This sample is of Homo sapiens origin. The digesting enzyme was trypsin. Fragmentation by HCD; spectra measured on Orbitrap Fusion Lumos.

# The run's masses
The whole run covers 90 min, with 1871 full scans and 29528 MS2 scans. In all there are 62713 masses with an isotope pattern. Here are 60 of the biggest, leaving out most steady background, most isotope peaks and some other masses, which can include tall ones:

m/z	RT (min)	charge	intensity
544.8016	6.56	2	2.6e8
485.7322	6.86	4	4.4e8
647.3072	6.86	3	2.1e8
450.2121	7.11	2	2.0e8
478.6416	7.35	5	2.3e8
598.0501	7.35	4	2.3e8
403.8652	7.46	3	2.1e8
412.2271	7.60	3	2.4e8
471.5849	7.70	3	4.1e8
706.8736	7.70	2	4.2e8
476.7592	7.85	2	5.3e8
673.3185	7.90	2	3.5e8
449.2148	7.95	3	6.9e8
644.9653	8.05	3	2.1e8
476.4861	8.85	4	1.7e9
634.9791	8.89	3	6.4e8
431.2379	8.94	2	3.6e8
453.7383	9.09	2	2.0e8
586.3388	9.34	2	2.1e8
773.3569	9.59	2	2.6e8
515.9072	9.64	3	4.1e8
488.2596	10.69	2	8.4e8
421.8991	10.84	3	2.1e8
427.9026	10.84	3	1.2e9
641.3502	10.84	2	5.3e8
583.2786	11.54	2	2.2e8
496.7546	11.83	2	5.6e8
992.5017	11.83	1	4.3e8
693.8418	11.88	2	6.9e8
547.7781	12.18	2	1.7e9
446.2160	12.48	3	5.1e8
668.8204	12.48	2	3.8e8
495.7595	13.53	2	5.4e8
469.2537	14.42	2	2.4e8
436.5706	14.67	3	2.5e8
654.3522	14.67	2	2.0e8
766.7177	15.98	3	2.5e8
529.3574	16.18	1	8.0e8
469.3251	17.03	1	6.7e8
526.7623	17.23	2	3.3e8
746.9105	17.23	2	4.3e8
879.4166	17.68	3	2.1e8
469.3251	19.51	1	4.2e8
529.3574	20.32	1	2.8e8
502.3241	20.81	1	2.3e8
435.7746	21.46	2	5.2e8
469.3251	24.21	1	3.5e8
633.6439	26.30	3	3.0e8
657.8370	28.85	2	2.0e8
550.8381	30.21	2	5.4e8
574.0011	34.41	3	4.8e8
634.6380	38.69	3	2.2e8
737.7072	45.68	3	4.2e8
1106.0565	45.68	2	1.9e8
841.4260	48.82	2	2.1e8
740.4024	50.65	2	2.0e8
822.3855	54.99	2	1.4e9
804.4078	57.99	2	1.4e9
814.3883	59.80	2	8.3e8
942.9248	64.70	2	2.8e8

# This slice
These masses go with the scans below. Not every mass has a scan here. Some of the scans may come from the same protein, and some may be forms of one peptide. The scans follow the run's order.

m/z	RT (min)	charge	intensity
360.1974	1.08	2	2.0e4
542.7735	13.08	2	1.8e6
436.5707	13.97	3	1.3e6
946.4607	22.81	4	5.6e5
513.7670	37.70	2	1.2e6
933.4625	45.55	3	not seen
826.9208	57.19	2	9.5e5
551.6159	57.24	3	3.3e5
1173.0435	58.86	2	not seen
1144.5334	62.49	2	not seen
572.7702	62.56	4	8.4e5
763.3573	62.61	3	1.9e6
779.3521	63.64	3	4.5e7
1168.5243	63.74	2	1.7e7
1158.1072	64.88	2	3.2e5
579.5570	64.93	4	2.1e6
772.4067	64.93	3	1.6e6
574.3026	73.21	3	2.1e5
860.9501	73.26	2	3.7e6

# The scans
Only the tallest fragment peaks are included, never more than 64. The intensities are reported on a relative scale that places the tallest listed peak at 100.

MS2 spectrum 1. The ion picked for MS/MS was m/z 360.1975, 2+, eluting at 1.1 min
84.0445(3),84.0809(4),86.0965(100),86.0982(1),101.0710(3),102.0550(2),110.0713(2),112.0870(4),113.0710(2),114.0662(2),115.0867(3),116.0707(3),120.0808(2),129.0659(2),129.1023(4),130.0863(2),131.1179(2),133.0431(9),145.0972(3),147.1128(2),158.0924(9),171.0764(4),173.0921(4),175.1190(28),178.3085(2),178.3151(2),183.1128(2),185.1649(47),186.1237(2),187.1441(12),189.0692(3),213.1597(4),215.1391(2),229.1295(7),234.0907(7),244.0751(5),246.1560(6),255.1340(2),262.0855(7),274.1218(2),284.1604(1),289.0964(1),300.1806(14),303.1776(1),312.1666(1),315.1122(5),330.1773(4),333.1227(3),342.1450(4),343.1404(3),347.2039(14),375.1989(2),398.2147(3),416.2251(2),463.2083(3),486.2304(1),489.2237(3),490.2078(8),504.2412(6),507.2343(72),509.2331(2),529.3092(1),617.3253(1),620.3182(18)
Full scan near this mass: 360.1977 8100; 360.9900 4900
Peptide matches: no peptide assigned

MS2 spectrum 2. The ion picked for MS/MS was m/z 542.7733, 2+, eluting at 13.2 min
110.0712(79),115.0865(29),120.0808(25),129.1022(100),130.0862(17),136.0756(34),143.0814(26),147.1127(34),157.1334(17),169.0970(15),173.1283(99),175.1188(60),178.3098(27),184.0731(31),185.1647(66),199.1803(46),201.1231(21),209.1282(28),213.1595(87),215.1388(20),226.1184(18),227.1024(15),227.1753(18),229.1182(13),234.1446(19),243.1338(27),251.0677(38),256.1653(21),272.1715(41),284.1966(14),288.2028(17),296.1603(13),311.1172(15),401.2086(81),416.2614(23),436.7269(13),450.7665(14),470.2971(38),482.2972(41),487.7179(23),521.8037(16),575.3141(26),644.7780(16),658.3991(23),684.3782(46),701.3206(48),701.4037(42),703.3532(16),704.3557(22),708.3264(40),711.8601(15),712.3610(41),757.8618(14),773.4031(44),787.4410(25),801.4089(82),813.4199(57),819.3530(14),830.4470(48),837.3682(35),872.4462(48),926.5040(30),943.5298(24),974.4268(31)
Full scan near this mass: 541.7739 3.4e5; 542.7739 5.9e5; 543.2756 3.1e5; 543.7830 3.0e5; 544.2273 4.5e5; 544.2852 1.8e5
Peptide matches: none found

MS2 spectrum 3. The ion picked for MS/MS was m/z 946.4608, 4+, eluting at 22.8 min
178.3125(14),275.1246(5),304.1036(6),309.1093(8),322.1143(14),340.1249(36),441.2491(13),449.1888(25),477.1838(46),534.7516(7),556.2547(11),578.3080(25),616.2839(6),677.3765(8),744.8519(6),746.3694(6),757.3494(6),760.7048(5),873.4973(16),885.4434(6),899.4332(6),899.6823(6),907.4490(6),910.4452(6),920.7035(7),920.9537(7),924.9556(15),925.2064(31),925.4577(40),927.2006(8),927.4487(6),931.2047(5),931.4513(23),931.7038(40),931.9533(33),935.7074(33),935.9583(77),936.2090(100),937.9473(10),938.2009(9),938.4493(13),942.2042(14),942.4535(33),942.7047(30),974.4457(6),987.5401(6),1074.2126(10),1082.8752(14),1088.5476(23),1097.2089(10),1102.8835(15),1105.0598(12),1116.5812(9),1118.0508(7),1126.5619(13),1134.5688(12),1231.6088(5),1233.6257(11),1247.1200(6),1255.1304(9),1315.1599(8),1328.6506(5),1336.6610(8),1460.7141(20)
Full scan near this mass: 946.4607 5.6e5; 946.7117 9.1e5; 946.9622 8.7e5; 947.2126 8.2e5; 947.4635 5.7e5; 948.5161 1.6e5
Peptide matches: unidentified

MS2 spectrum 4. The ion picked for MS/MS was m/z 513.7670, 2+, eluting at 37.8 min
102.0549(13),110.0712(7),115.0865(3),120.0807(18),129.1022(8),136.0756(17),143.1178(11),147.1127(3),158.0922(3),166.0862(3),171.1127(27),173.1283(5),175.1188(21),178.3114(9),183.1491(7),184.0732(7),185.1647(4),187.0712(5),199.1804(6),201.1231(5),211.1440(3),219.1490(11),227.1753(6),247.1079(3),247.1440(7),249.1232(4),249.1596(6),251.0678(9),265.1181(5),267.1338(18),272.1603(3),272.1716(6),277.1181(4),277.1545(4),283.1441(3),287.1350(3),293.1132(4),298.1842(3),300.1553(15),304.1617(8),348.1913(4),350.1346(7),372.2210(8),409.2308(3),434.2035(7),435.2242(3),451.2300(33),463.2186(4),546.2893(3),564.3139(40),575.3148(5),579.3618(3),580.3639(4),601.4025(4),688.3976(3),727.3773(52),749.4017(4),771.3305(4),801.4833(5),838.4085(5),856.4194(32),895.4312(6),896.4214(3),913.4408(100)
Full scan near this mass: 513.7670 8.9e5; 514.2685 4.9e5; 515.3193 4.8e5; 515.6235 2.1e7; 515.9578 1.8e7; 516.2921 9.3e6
Peptide matches:
1. LGEYLFER | very strong, 99%
Protein: Ferritin light chain (FTL, P02792)
Matched peaks:
| m/z | ion |
|---|---|
| 175.12 | y1 |
| 304.16 | y2 |
| 451.23 | y3 |
| 564.31 | y4 |
| 727.38 | y5 |
| 856.42 | y6 |
| 913.44 | y7 |
| 171.11 | b2 |
| 300.16 | b3 |
| 463.22 | b4 |
| 158.09 | y1-NH3 |
| 287.14 | y2-NH3 |
| 434.20 | y3-NH3 |
| 838.41 | y6-H2O |
| 895.43 | y7-H2O |
| 896.42 | y7-NH3 |
| 143.12 | a2 |
| 272.16 | a3 |
| 435.22 | a4 |
| 187.07 | int(GE) |
| 249.12 | int(FE-CO) |
| 249.16 | int(YL-CO) |
| 265.12 | int(EY-CO) |
| 277.12 | int(FE) |
| 277.15 | int(YL) |
| 293.11 | int(EY) |
| 350.13 | int(GEY) |
| 102.05 | imm. E |
| 120.08 | imm. F |
| 136.08 | imm. Y |

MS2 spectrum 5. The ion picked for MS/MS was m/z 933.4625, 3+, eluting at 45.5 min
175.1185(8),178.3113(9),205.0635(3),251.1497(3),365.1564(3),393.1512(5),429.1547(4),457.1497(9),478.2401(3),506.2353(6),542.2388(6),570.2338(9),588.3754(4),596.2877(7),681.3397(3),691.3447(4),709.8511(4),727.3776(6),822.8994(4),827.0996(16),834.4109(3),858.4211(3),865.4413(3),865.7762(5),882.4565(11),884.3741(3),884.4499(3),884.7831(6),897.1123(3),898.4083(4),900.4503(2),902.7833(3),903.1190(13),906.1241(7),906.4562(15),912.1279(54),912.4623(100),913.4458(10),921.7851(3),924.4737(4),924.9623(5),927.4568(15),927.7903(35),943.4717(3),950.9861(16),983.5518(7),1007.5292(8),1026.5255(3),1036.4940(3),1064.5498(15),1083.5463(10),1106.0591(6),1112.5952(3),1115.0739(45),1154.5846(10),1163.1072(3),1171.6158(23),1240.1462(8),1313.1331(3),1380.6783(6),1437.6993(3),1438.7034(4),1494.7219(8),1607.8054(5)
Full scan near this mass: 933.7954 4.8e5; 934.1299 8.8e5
Compared with scan 4, the neutral mass is about 1771.85 Da heavier. Shared peaks include scan 4's y1, y5 and y7.
Peptide matches:
1. M[Oxidation]GDHLTNLHRLGGPEAGLGEYLFER | very strong, 99%
Protein: Ferritin light chain (FTL, P02792)
Matched peaks:
| m/z | ion |
|---|---|
| 175.12 | y1 |
| 727.38 | y5 |
| 913.45 | y7 |
| 1026.53 | y8 |
| 1083.55 | y9 |
| 1154.58 | y10 |
| 1380.68 | y12 |
| 1437.70 | y13 |
| 1494.72 | y14 |
| 1607.81 | y15 |
| 882.46 | y16++ |
| 950.99 | y17++ |
| 1007.53 | y18++ |
| 1064.55 | y19++ |
| 1115.07 | y20++ |
| 1171.62 | y21++ |
| 1240.15 | y22++ |
| 827.10 | y22+++ |
| 865.44 | y23+++ |
| 884.45 | y24+++ |
| 205.06 | b2 |
| 457.15 | b4 |
| 570.23 | b5 |
| 898.41 | b8 |
| 596.29 | b10++ |
| 681.34 | b12++ |
| 709.85 | b13++ |
| 822.90 | b15++ |
| 858.42 | b16++ |
| 943.47 | b18++ |
| 1036.49 | b20++ |
| 1106.06 | y20-H2O++ |
| 1163.11 | y21-NH3++ |
| 393.15 | b4-CH4SO |
| 506.24 | b5-CH4SO |
| 834.41 | b8-CH4SO |
| 429.15 | a4 |
| 542.24 | a5 |
| 912.13 | parent-CH4SO+++ |
| 927.46 | parent-H2O+++ |
| 927.79 | parent-NH3+++ |
| 251.15 | int(HL) |
| 865.78 | y23+++ 13C |
| 884.78 | y24+++ 13C |
| 912.46 | parent-CH4SO+++ 13C |
| 1438.70 | y13 13C |

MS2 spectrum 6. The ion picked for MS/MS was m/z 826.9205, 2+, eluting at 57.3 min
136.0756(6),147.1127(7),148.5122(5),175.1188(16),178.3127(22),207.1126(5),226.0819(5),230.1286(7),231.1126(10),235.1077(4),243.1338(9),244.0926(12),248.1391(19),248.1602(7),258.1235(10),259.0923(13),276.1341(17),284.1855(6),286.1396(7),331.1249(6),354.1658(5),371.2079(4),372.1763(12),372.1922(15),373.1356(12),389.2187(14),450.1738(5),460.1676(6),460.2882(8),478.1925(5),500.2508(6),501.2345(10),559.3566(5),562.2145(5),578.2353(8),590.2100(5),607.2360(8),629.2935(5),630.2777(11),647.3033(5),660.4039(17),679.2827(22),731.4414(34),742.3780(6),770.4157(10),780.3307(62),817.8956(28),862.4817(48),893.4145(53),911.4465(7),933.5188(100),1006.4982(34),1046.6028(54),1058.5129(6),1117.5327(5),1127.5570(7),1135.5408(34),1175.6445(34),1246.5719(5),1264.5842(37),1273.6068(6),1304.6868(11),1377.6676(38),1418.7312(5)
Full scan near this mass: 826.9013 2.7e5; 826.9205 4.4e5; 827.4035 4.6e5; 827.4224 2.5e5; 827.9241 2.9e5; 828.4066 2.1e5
Peptide matches:
1. KFLEELLTTQC[Carbamidomethyl]DR | very strong, 99%
Protein: Myosin regulatory light chain 11 (MYL11, Q96A32)
Matched peaks:
| m/z | ion |
|---|---|
| 175.12 | y1 |
| 450.17 | y3 |
| 578.24 | y4 |
| 679.28 | y5 |
| 780.33 | y6 |
| 893.41 | y7 |
| 1006.50 | y8 |
| 1135.54 | y9 |
| 1264.58 | y10 |
| 1377.67 | y11 |
| 1117.53 | y9-H2O |
| 1246.57 | y10-H2O |
| 354.17 | int(LEE-H2O) |
| 372.18 | int(LEE) |

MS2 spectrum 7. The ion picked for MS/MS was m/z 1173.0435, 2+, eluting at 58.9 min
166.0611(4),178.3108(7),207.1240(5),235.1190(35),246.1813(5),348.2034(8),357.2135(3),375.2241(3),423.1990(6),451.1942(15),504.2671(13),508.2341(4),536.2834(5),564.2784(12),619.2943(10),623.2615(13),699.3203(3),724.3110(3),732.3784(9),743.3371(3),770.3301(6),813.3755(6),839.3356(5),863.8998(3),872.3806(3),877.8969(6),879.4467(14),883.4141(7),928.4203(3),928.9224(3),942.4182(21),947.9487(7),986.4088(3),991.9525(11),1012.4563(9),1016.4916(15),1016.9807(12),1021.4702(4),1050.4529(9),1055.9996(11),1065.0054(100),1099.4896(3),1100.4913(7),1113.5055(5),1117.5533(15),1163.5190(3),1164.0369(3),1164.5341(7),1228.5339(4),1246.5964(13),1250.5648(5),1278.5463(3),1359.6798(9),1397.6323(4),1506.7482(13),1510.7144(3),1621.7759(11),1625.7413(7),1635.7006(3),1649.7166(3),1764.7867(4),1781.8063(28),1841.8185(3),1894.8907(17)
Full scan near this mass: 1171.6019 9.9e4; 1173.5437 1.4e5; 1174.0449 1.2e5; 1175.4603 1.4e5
Peptide matches:
1. TDPHLC[Carbamidomethyl]DFLETHFLDEEVK | very strong, 99%
Protein: Ferritin light chain (FTL, P02792)
Matched peaks:
| m/z | ion |
|---|---|
| 246.18 | y2 |
| 375.22 | y3 |
| 504.27 | y4 |
| 619.29 | y5 |
| 732.38 | y6 |
| 879.45 | y7 |
| 1117.55 | y9 |
| 1246.60 | y10 |
| 1359.68 | y11 |
| 1506.75 | y12 |
| 1621.78 | y13 |
| 1781.81 | y14 |
| 1894.89 | y15 |
| 947.95 | y15++ |
| 1065.01 | y17++ |
| 451.19 | b4 |
| 564.28 | b5 |
| 724.31 | b6 |
| 839.34 | b7 |
| 986.41 | b8 |
| 1099.49 | b9 |
| 1228.53 | b10 |
| 863.90 | b14++ |
| 1841.82 | b15 |
| 1050.45 | b17++ |
| 357.21 | y3-H2O |
| 1764.79 | y14-NH3 |
| 1056.00 | y17-H2O++ |
| 1113.51 | y18-H2O++ |
| 423.20 | a4 |
| 536.28 | a5 |
| 1164.04 | parent-H2O++ |
| 1164.53 | parent-NH3++ |
| 207.12 | int(PH-CO) |
| 235.12 | int(PH) |
| 348.20 | int(PHL) |
| 508.23 | int(PHLC[Carbamidomethyl]) |
| 623.26 | int(PHLC[Carbamidomethyl]D) |
| 770.33 | int(PHLC[Carbamidomethyl]DF) |

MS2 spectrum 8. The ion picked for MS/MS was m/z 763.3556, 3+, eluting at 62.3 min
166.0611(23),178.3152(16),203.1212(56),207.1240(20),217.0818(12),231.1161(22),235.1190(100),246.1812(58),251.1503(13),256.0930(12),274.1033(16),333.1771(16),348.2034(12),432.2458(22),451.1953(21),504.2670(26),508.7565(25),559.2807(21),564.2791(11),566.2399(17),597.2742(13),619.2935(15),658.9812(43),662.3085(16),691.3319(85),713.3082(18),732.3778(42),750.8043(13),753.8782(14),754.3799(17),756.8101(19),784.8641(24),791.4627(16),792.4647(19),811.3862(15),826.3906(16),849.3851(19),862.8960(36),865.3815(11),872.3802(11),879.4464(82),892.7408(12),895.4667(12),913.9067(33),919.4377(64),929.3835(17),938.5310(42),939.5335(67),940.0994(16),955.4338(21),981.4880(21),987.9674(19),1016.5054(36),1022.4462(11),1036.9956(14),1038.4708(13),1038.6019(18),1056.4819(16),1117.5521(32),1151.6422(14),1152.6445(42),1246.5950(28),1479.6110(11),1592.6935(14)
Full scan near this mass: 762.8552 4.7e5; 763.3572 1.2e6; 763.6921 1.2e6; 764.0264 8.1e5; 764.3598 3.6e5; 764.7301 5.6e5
Against scan 7, the neutral mass is about 57.03 Da lighter. The peaks in common include scan 7's b5, y2, y4, y5, y6, y7, y9 and y10. Shifted by that mass, divided by the ion's charge: that scan's b8 to 929.38, y15++ to 919.44.
Peptide matches:
1. TDPHLCDFLETHFLDEEVK | very strong, 99%
Protein: Ferritin light chain (FTL, P02792)
Matched peaks:
| m/z | ion |
|---|---|
| 246.18 | y2 |
| 504.27 | y4 |
| 619.29 | y5 |
| 732.38 | y6 |
| 879.45 | y7 |
| 1016.51 | y8 |
| 508.76 | y8++ |
| 1117.55 | y9 |
| 559.28 | y9++ |
| 1246.60 | y10 |
| 753.88 | y12++ |
| 811.39 | y13++ |
| 862.90 | y14++ |
| 919.44 | y15++ |
| 987.97 | y16++ |
| 658.98 | y16+++ |
| 691.33 | y17+++ |
| 217.08 | b2 |
| 451.20 | b4 |
| 564.28 | b5 |
| 929.38 | b8 |
| 826.39 | b14-H2O++ |
| 348.20 | int(PHL) |
| 566.24 | int(PHLCD) |
| 713.31 | int(PHLCDF) |
| 754.38 | y12++ 13C |

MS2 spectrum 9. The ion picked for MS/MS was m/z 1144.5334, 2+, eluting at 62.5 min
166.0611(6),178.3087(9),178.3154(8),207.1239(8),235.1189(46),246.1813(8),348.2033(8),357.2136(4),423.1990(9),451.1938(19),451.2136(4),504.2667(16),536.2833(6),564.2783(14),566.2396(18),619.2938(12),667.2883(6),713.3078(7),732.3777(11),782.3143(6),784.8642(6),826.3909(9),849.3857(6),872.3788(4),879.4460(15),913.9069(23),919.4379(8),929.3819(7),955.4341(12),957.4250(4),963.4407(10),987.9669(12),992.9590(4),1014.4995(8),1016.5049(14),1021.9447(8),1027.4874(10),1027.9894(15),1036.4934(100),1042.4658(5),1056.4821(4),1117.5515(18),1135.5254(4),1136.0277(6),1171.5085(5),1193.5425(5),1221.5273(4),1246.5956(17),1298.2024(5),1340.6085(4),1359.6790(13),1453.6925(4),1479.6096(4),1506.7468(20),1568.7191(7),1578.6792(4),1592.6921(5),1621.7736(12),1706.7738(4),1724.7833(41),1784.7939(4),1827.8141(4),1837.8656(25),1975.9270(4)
Same neutral mass as scan 8, at another charge and at about the same time. Recurring here: scan 8's y5, y6, y7, y8, y9, y10, y15++ and y16++.
Peptide matches:
1. TDPHLCDFLETHFLDEEVK | very strong, 99%
Protein: Ferritin light chain (FTL, P02792)
Matched peaks:
| m/z | ion |
|---|---|
| 246.18 | y2 |
| 504.27 | y4 |
| 619.29 | y5 |
| 732.38 | y6 |
| 879.45 | y7 |
| 1016.50 | y8 |
| 1117.55 | y9 |
| 1246.60 | y10 |
| 1359.68 | y11 |
| 1506.75 | y12 |
| 1621.77 | y13 |
| 1724.78 | y14 |
| 1837.87 | y15 |
| 919.44 | y15++ |
| 987.97 | y16++ |
| 1036.49 | y17++ |
| 451.19 | b4 |
| 564.28 | b5 |
| 667.29 | b6 |
| 782.31 | b7 |
| 929.38 | b8 |
| 1042.47 | b9 |
| 1171.51 | b10 |
| 1784.79 | b15 |
| 957.43 | b16++ |
| 1021.94 | b17++ |
| 357.21 | y3-H2O |
| 1706.77 | y14-H2O |
| 1027.49 | y17-H2O++ |
| 1027.99 | y17-NH3++ |
| 423.20 | a4 |
| 536.28 | a5 |
| 1135.53 | parent-H2O++ |
| 1136.03 | parent-NH3++ |
| 207.12 | int(PH-CO) |
| 235.12 | int(PH) |
| 348.20 | int(PHL) |
| 451.21 | int(PHLC) |
| 566.24 | int(PHLCD) |
| 713.31 | int(PHLCDF) |

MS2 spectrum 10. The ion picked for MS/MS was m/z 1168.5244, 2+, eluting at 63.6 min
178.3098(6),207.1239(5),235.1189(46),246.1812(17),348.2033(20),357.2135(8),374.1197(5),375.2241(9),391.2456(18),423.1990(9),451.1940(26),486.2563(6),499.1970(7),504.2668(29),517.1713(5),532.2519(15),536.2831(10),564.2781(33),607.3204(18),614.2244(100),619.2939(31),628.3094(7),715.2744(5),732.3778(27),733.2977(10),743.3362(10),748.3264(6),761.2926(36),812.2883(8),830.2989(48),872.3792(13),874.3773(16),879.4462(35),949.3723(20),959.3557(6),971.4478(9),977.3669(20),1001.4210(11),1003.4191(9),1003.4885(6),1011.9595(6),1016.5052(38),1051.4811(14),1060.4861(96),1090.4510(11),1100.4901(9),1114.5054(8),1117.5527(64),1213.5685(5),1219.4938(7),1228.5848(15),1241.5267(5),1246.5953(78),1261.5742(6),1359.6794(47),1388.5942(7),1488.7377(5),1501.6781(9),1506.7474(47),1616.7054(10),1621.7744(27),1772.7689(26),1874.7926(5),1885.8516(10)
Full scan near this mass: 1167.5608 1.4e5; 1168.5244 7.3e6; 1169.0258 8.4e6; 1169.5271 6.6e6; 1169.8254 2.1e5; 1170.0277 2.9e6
Relative to scan 7, this peptide measures about 9.04 Da lighter. Shared peaks include scan 7's y5, y6, y7, y9, y10, y11, y12 and y13. Moved by the same mass: scan 7's b6 to 715.27, b7 to 830.30, b8 to 977.37, b9 to 1090.45, b10 to 1219.49.
Peptide matches:
1. TDPHLC[Trioxidation]DFLETHFLDEEVK | strong, 90%
Protein: Ferritin light chain (FTL, P02792)
Matched peaks:
| m/z | ion |
|---|---|
| 246.18 | y2 |
| 375.22 | y3 |
| 504.27 | y4 |
| 619.29 | y5 |
| 732.38 | y6 |
| 879.45 | y7 |
| 1016.51 | y8 |
| 1117.55 | y9 |
| 1246.60 | y10 |
| 1359.68 | y11 |
| 1506.75 | y12 |
| 1621.77 | y13 |
| 1772.77 | y14 |
| 1885.85 | y15 |
| 1011.96 | y16++ |
| 1060.49 | y17++ |
| 451.19 | b4 |
| 564.28 | b5 |
| 715.27 | b6 |
| 830.30 | b7 |
| 977.37 | b8 |
| 1090.45 | b9 |
| 1219.49 | b10 |
| 357.21 | y3-H2O |
| 486.26 | y4-H2O |
| 1228.58 | y10-H2O |
| 1488.74 | y12-H2O |
| 1051.48 | y17-H2O++ |
| 812.29 | b7-H2O |
| 959.36 | b8-H2O |
| 423.20 | a4 |
| 536.28 | a5 |
| 949.37 | a8 |
| 207.12 | int(PH-CO) |
| 235.12 | int(PH) |
| 348.20 | int(PHL) |
| 374.12 | int(DEE) |
| 499.20 | int(PHLC[Trioxidation]) |
| 517.17 | int(HLC[Trioxidation]D) |
| 614.22 | int(PHLC[Trioxidation]D) |
| 761.29 | int(PHLC[Trioxidation]DF) |

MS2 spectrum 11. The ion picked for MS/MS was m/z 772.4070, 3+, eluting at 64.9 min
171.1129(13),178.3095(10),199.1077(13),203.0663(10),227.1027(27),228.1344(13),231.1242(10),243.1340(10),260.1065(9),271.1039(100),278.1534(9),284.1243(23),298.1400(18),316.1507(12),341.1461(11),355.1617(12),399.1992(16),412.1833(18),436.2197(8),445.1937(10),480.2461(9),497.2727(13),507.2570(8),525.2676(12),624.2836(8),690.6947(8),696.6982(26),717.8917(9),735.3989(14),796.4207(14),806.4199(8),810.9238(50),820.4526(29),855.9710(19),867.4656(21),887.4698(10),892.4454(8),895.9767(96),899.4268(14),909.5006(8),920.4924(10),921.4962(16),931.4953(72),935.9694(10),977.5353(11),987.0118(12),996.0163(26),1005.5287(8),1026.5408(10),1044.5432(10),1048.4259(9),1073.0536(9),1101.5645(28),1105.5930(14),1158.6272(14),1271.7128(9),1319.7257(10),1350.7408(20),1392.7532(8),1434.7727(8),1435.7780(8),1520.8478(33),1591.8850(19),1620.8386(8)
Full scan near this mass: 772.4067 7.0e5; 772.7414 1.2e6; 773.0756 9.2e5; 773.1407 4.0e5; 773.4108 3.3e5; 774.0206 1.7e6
Peptide matches:
1. LGGPEAGLGEYLFERLTLKHD | very strong, 99%
Protein: Ferritin light chain (FTL, P02792)
Matched peaks:
| m/z | ion |
|---|---|
| 271.10 | y2 |
| 399.20 | y3 |
| 1158.63 | y9 |
| 1271.71 | y10 |
| 1434.77 | y11 |
| 717.89 | y11++ |
| 1620.84 | y13 |
| 810.92 | y13++ |
| 867.47 | y14++ |
| 895.98 | y15++ |
| 931.50 | y16++ |
| 996.02 | y17++ |
| 1044.54 | y18++ |
| 696.70 | y18+++ |
| 1073.05 | y19++ |
| 1101.56 | y20++ |
| 171.11 | b2 |
| 228.13 | b3 |
| 525.27 | b6 |
| 497.27 | y8-H2O++ |
| 887.47 | y15-NH3++ |
| 987.01 | y17-H2O++ |
| 436.22 | b5-H2O |
| 507.26 | b6-H2O |
| 199.11 | int(PE-CO) |
| 227.10 | int(PE) |
| 284.12 | int(GPE) |
| 298.14 | int(PEA) |
| 341.15 | int(GGPE) |
| 355.16 | int(GPEA) |
| 1435.78 | y11 13C |

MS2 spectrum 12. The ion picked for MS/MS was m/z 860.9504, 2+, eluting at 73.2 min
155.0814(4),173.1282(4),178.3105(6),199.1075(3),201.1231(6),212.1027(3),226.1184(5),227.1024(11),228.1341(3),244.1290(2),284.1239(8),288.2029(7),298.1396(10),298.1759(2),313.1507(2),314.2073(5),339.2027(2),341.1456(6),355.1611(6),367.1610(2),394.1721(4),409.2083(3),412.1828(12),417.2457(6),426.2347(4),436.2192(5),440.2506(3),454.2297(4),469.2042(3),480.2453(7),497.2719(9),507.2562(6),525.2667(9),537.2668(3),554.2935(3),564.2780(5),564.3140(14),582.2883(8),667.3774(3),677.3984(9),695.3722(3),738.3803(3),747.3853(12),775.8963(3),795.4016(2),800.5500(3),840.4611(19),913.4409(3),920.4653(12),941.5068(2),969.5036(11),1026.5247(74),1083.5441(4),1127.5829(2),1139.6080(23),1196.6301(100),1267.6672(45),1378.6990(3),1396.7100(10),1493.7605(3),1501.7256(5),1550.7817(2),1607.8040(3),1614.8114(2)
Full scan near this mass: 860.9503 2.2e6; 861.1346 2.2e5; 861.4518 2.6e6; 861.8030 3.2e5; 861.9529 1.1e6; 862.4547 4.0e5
Compared with scan 11, this peptide measures about 594.31 Da lighter. Shared peaks include scan 11's b3 and b6. Shifted by that mass, divided by the ion's charge: that scan's y9 to 564.31 (y4 here), y10 to 677.40 (y5 here), y11 to 840.46 (y6 here), y13 to 1026.52 (y8 here), y18++ to 747.39 (y13++ here).
Peptide matches:
1. LGGPEAGLGEYLFERL | very strong, 99%
Protein: Ferritin light chain (FTL, P02792)
Matched peaks:
| m/z | ion |
|---|---|
| 288.20 | y2 |
| 417.25 | y3 |
| 564.31 | y4 |
| 677.40 | y5 |
| 840.46 | y6 |
| 969.50 | y7 |
| 1026.52 | y8 |
| 1139.61 | y9 |
| 1196.63 | y10 |
| 1267.67 | y11 |
| 1396.71 | y12 |
| 1493.76 | y13 |
| 747.39 | y13++ |
| 1550.78 | y14 |
| 775.90 | y14++ |
| 1607.80 | y15 |
| 228.13 | b3 |
| 454.23 | b5 |
| 525.27 | b6 |
| 582.29 | b7 |
| 695.37 | b8 |
| 795.40 | b15++ |
| 1378.70 | y12-H2O |
| 738.38 | y13-H2O++ |
| 436.22 | b5-H2O |
| 507.26 | b6-H2O |
| 564.28 | b7-H2O |
| 426.23 | a5 |
| 497.27 | a6 |
| 554.29 | a7 |
| 667.38 | a8 |
| 155.08 | int(GP) |
| 199.11 | int(PE-CO) |
| 212.10 | int(GGP) |
| 227.10 | int(PE) |
| 284.12 | int(GPE) |
| 298.14 | int(PEA) |
| 341.15 | int(GGPE) |
| 355.16 | int(GPEA) |

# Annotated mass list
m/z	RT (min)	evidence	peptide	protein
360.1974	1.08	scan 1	not assigned	-
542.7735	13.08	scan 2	not assigned	-
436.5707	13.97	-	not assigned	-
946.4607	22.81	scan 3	not assigned	-
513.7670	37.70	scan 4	LGEYLFER	FTL
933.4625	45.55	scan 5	M[Oxidation]GDHLTNLHRLGGPEAGLGEYLFER	FTL
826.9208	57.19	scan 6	KFLEELLTTQC[Carbamidomethyl]DR	MYL11
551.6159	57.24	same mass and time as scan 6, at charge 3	KFLEELLTTQC[Carbamidomethyl]DR	MYL11
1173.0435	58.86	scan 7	TDPHLC[Carbamidomethyl]DFLETHFLDEEVK	FTL
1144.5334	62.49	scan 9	TDPHLCDFLETHFLDEEVK	FTL
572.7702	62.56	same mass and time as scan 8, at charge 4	TDPHLCDFLETHFLDEEVK	FTL
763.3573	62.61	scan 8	TDPHLCDFLETHFLDEEVK	FTL
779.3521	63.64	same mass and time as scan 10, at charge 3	TDPHLC[Trioxidation]DFLETHFLDEEVK	FTL
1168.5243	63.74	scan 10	TDPHLC[Trioxidation]DFLETHFLDEEVK	FTL
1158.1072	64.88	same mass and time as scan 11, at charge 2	LGGPEAGLGEYLFERLTLKHD	FTL
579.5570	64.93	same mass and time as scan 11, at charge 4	LGGPEAGLGEYLFERLTLKHD	FTL
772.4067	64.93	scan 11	LGGPEAGLGEYLFERLTLKHD	FTL
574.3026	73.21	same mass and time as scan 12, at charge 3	LGGPEAGLGEYLFERL	FTL
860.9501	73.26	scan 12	LGGPEAGLGEYLFERL	FTL

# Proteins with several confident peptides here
- Scans 4, 5, 7, 8, 9, 10, 11 and 12: 5 peptides of Ferritin light chain (FTL, P02792). These scans cover residues 122-140 and 145-175 of its 175 residues.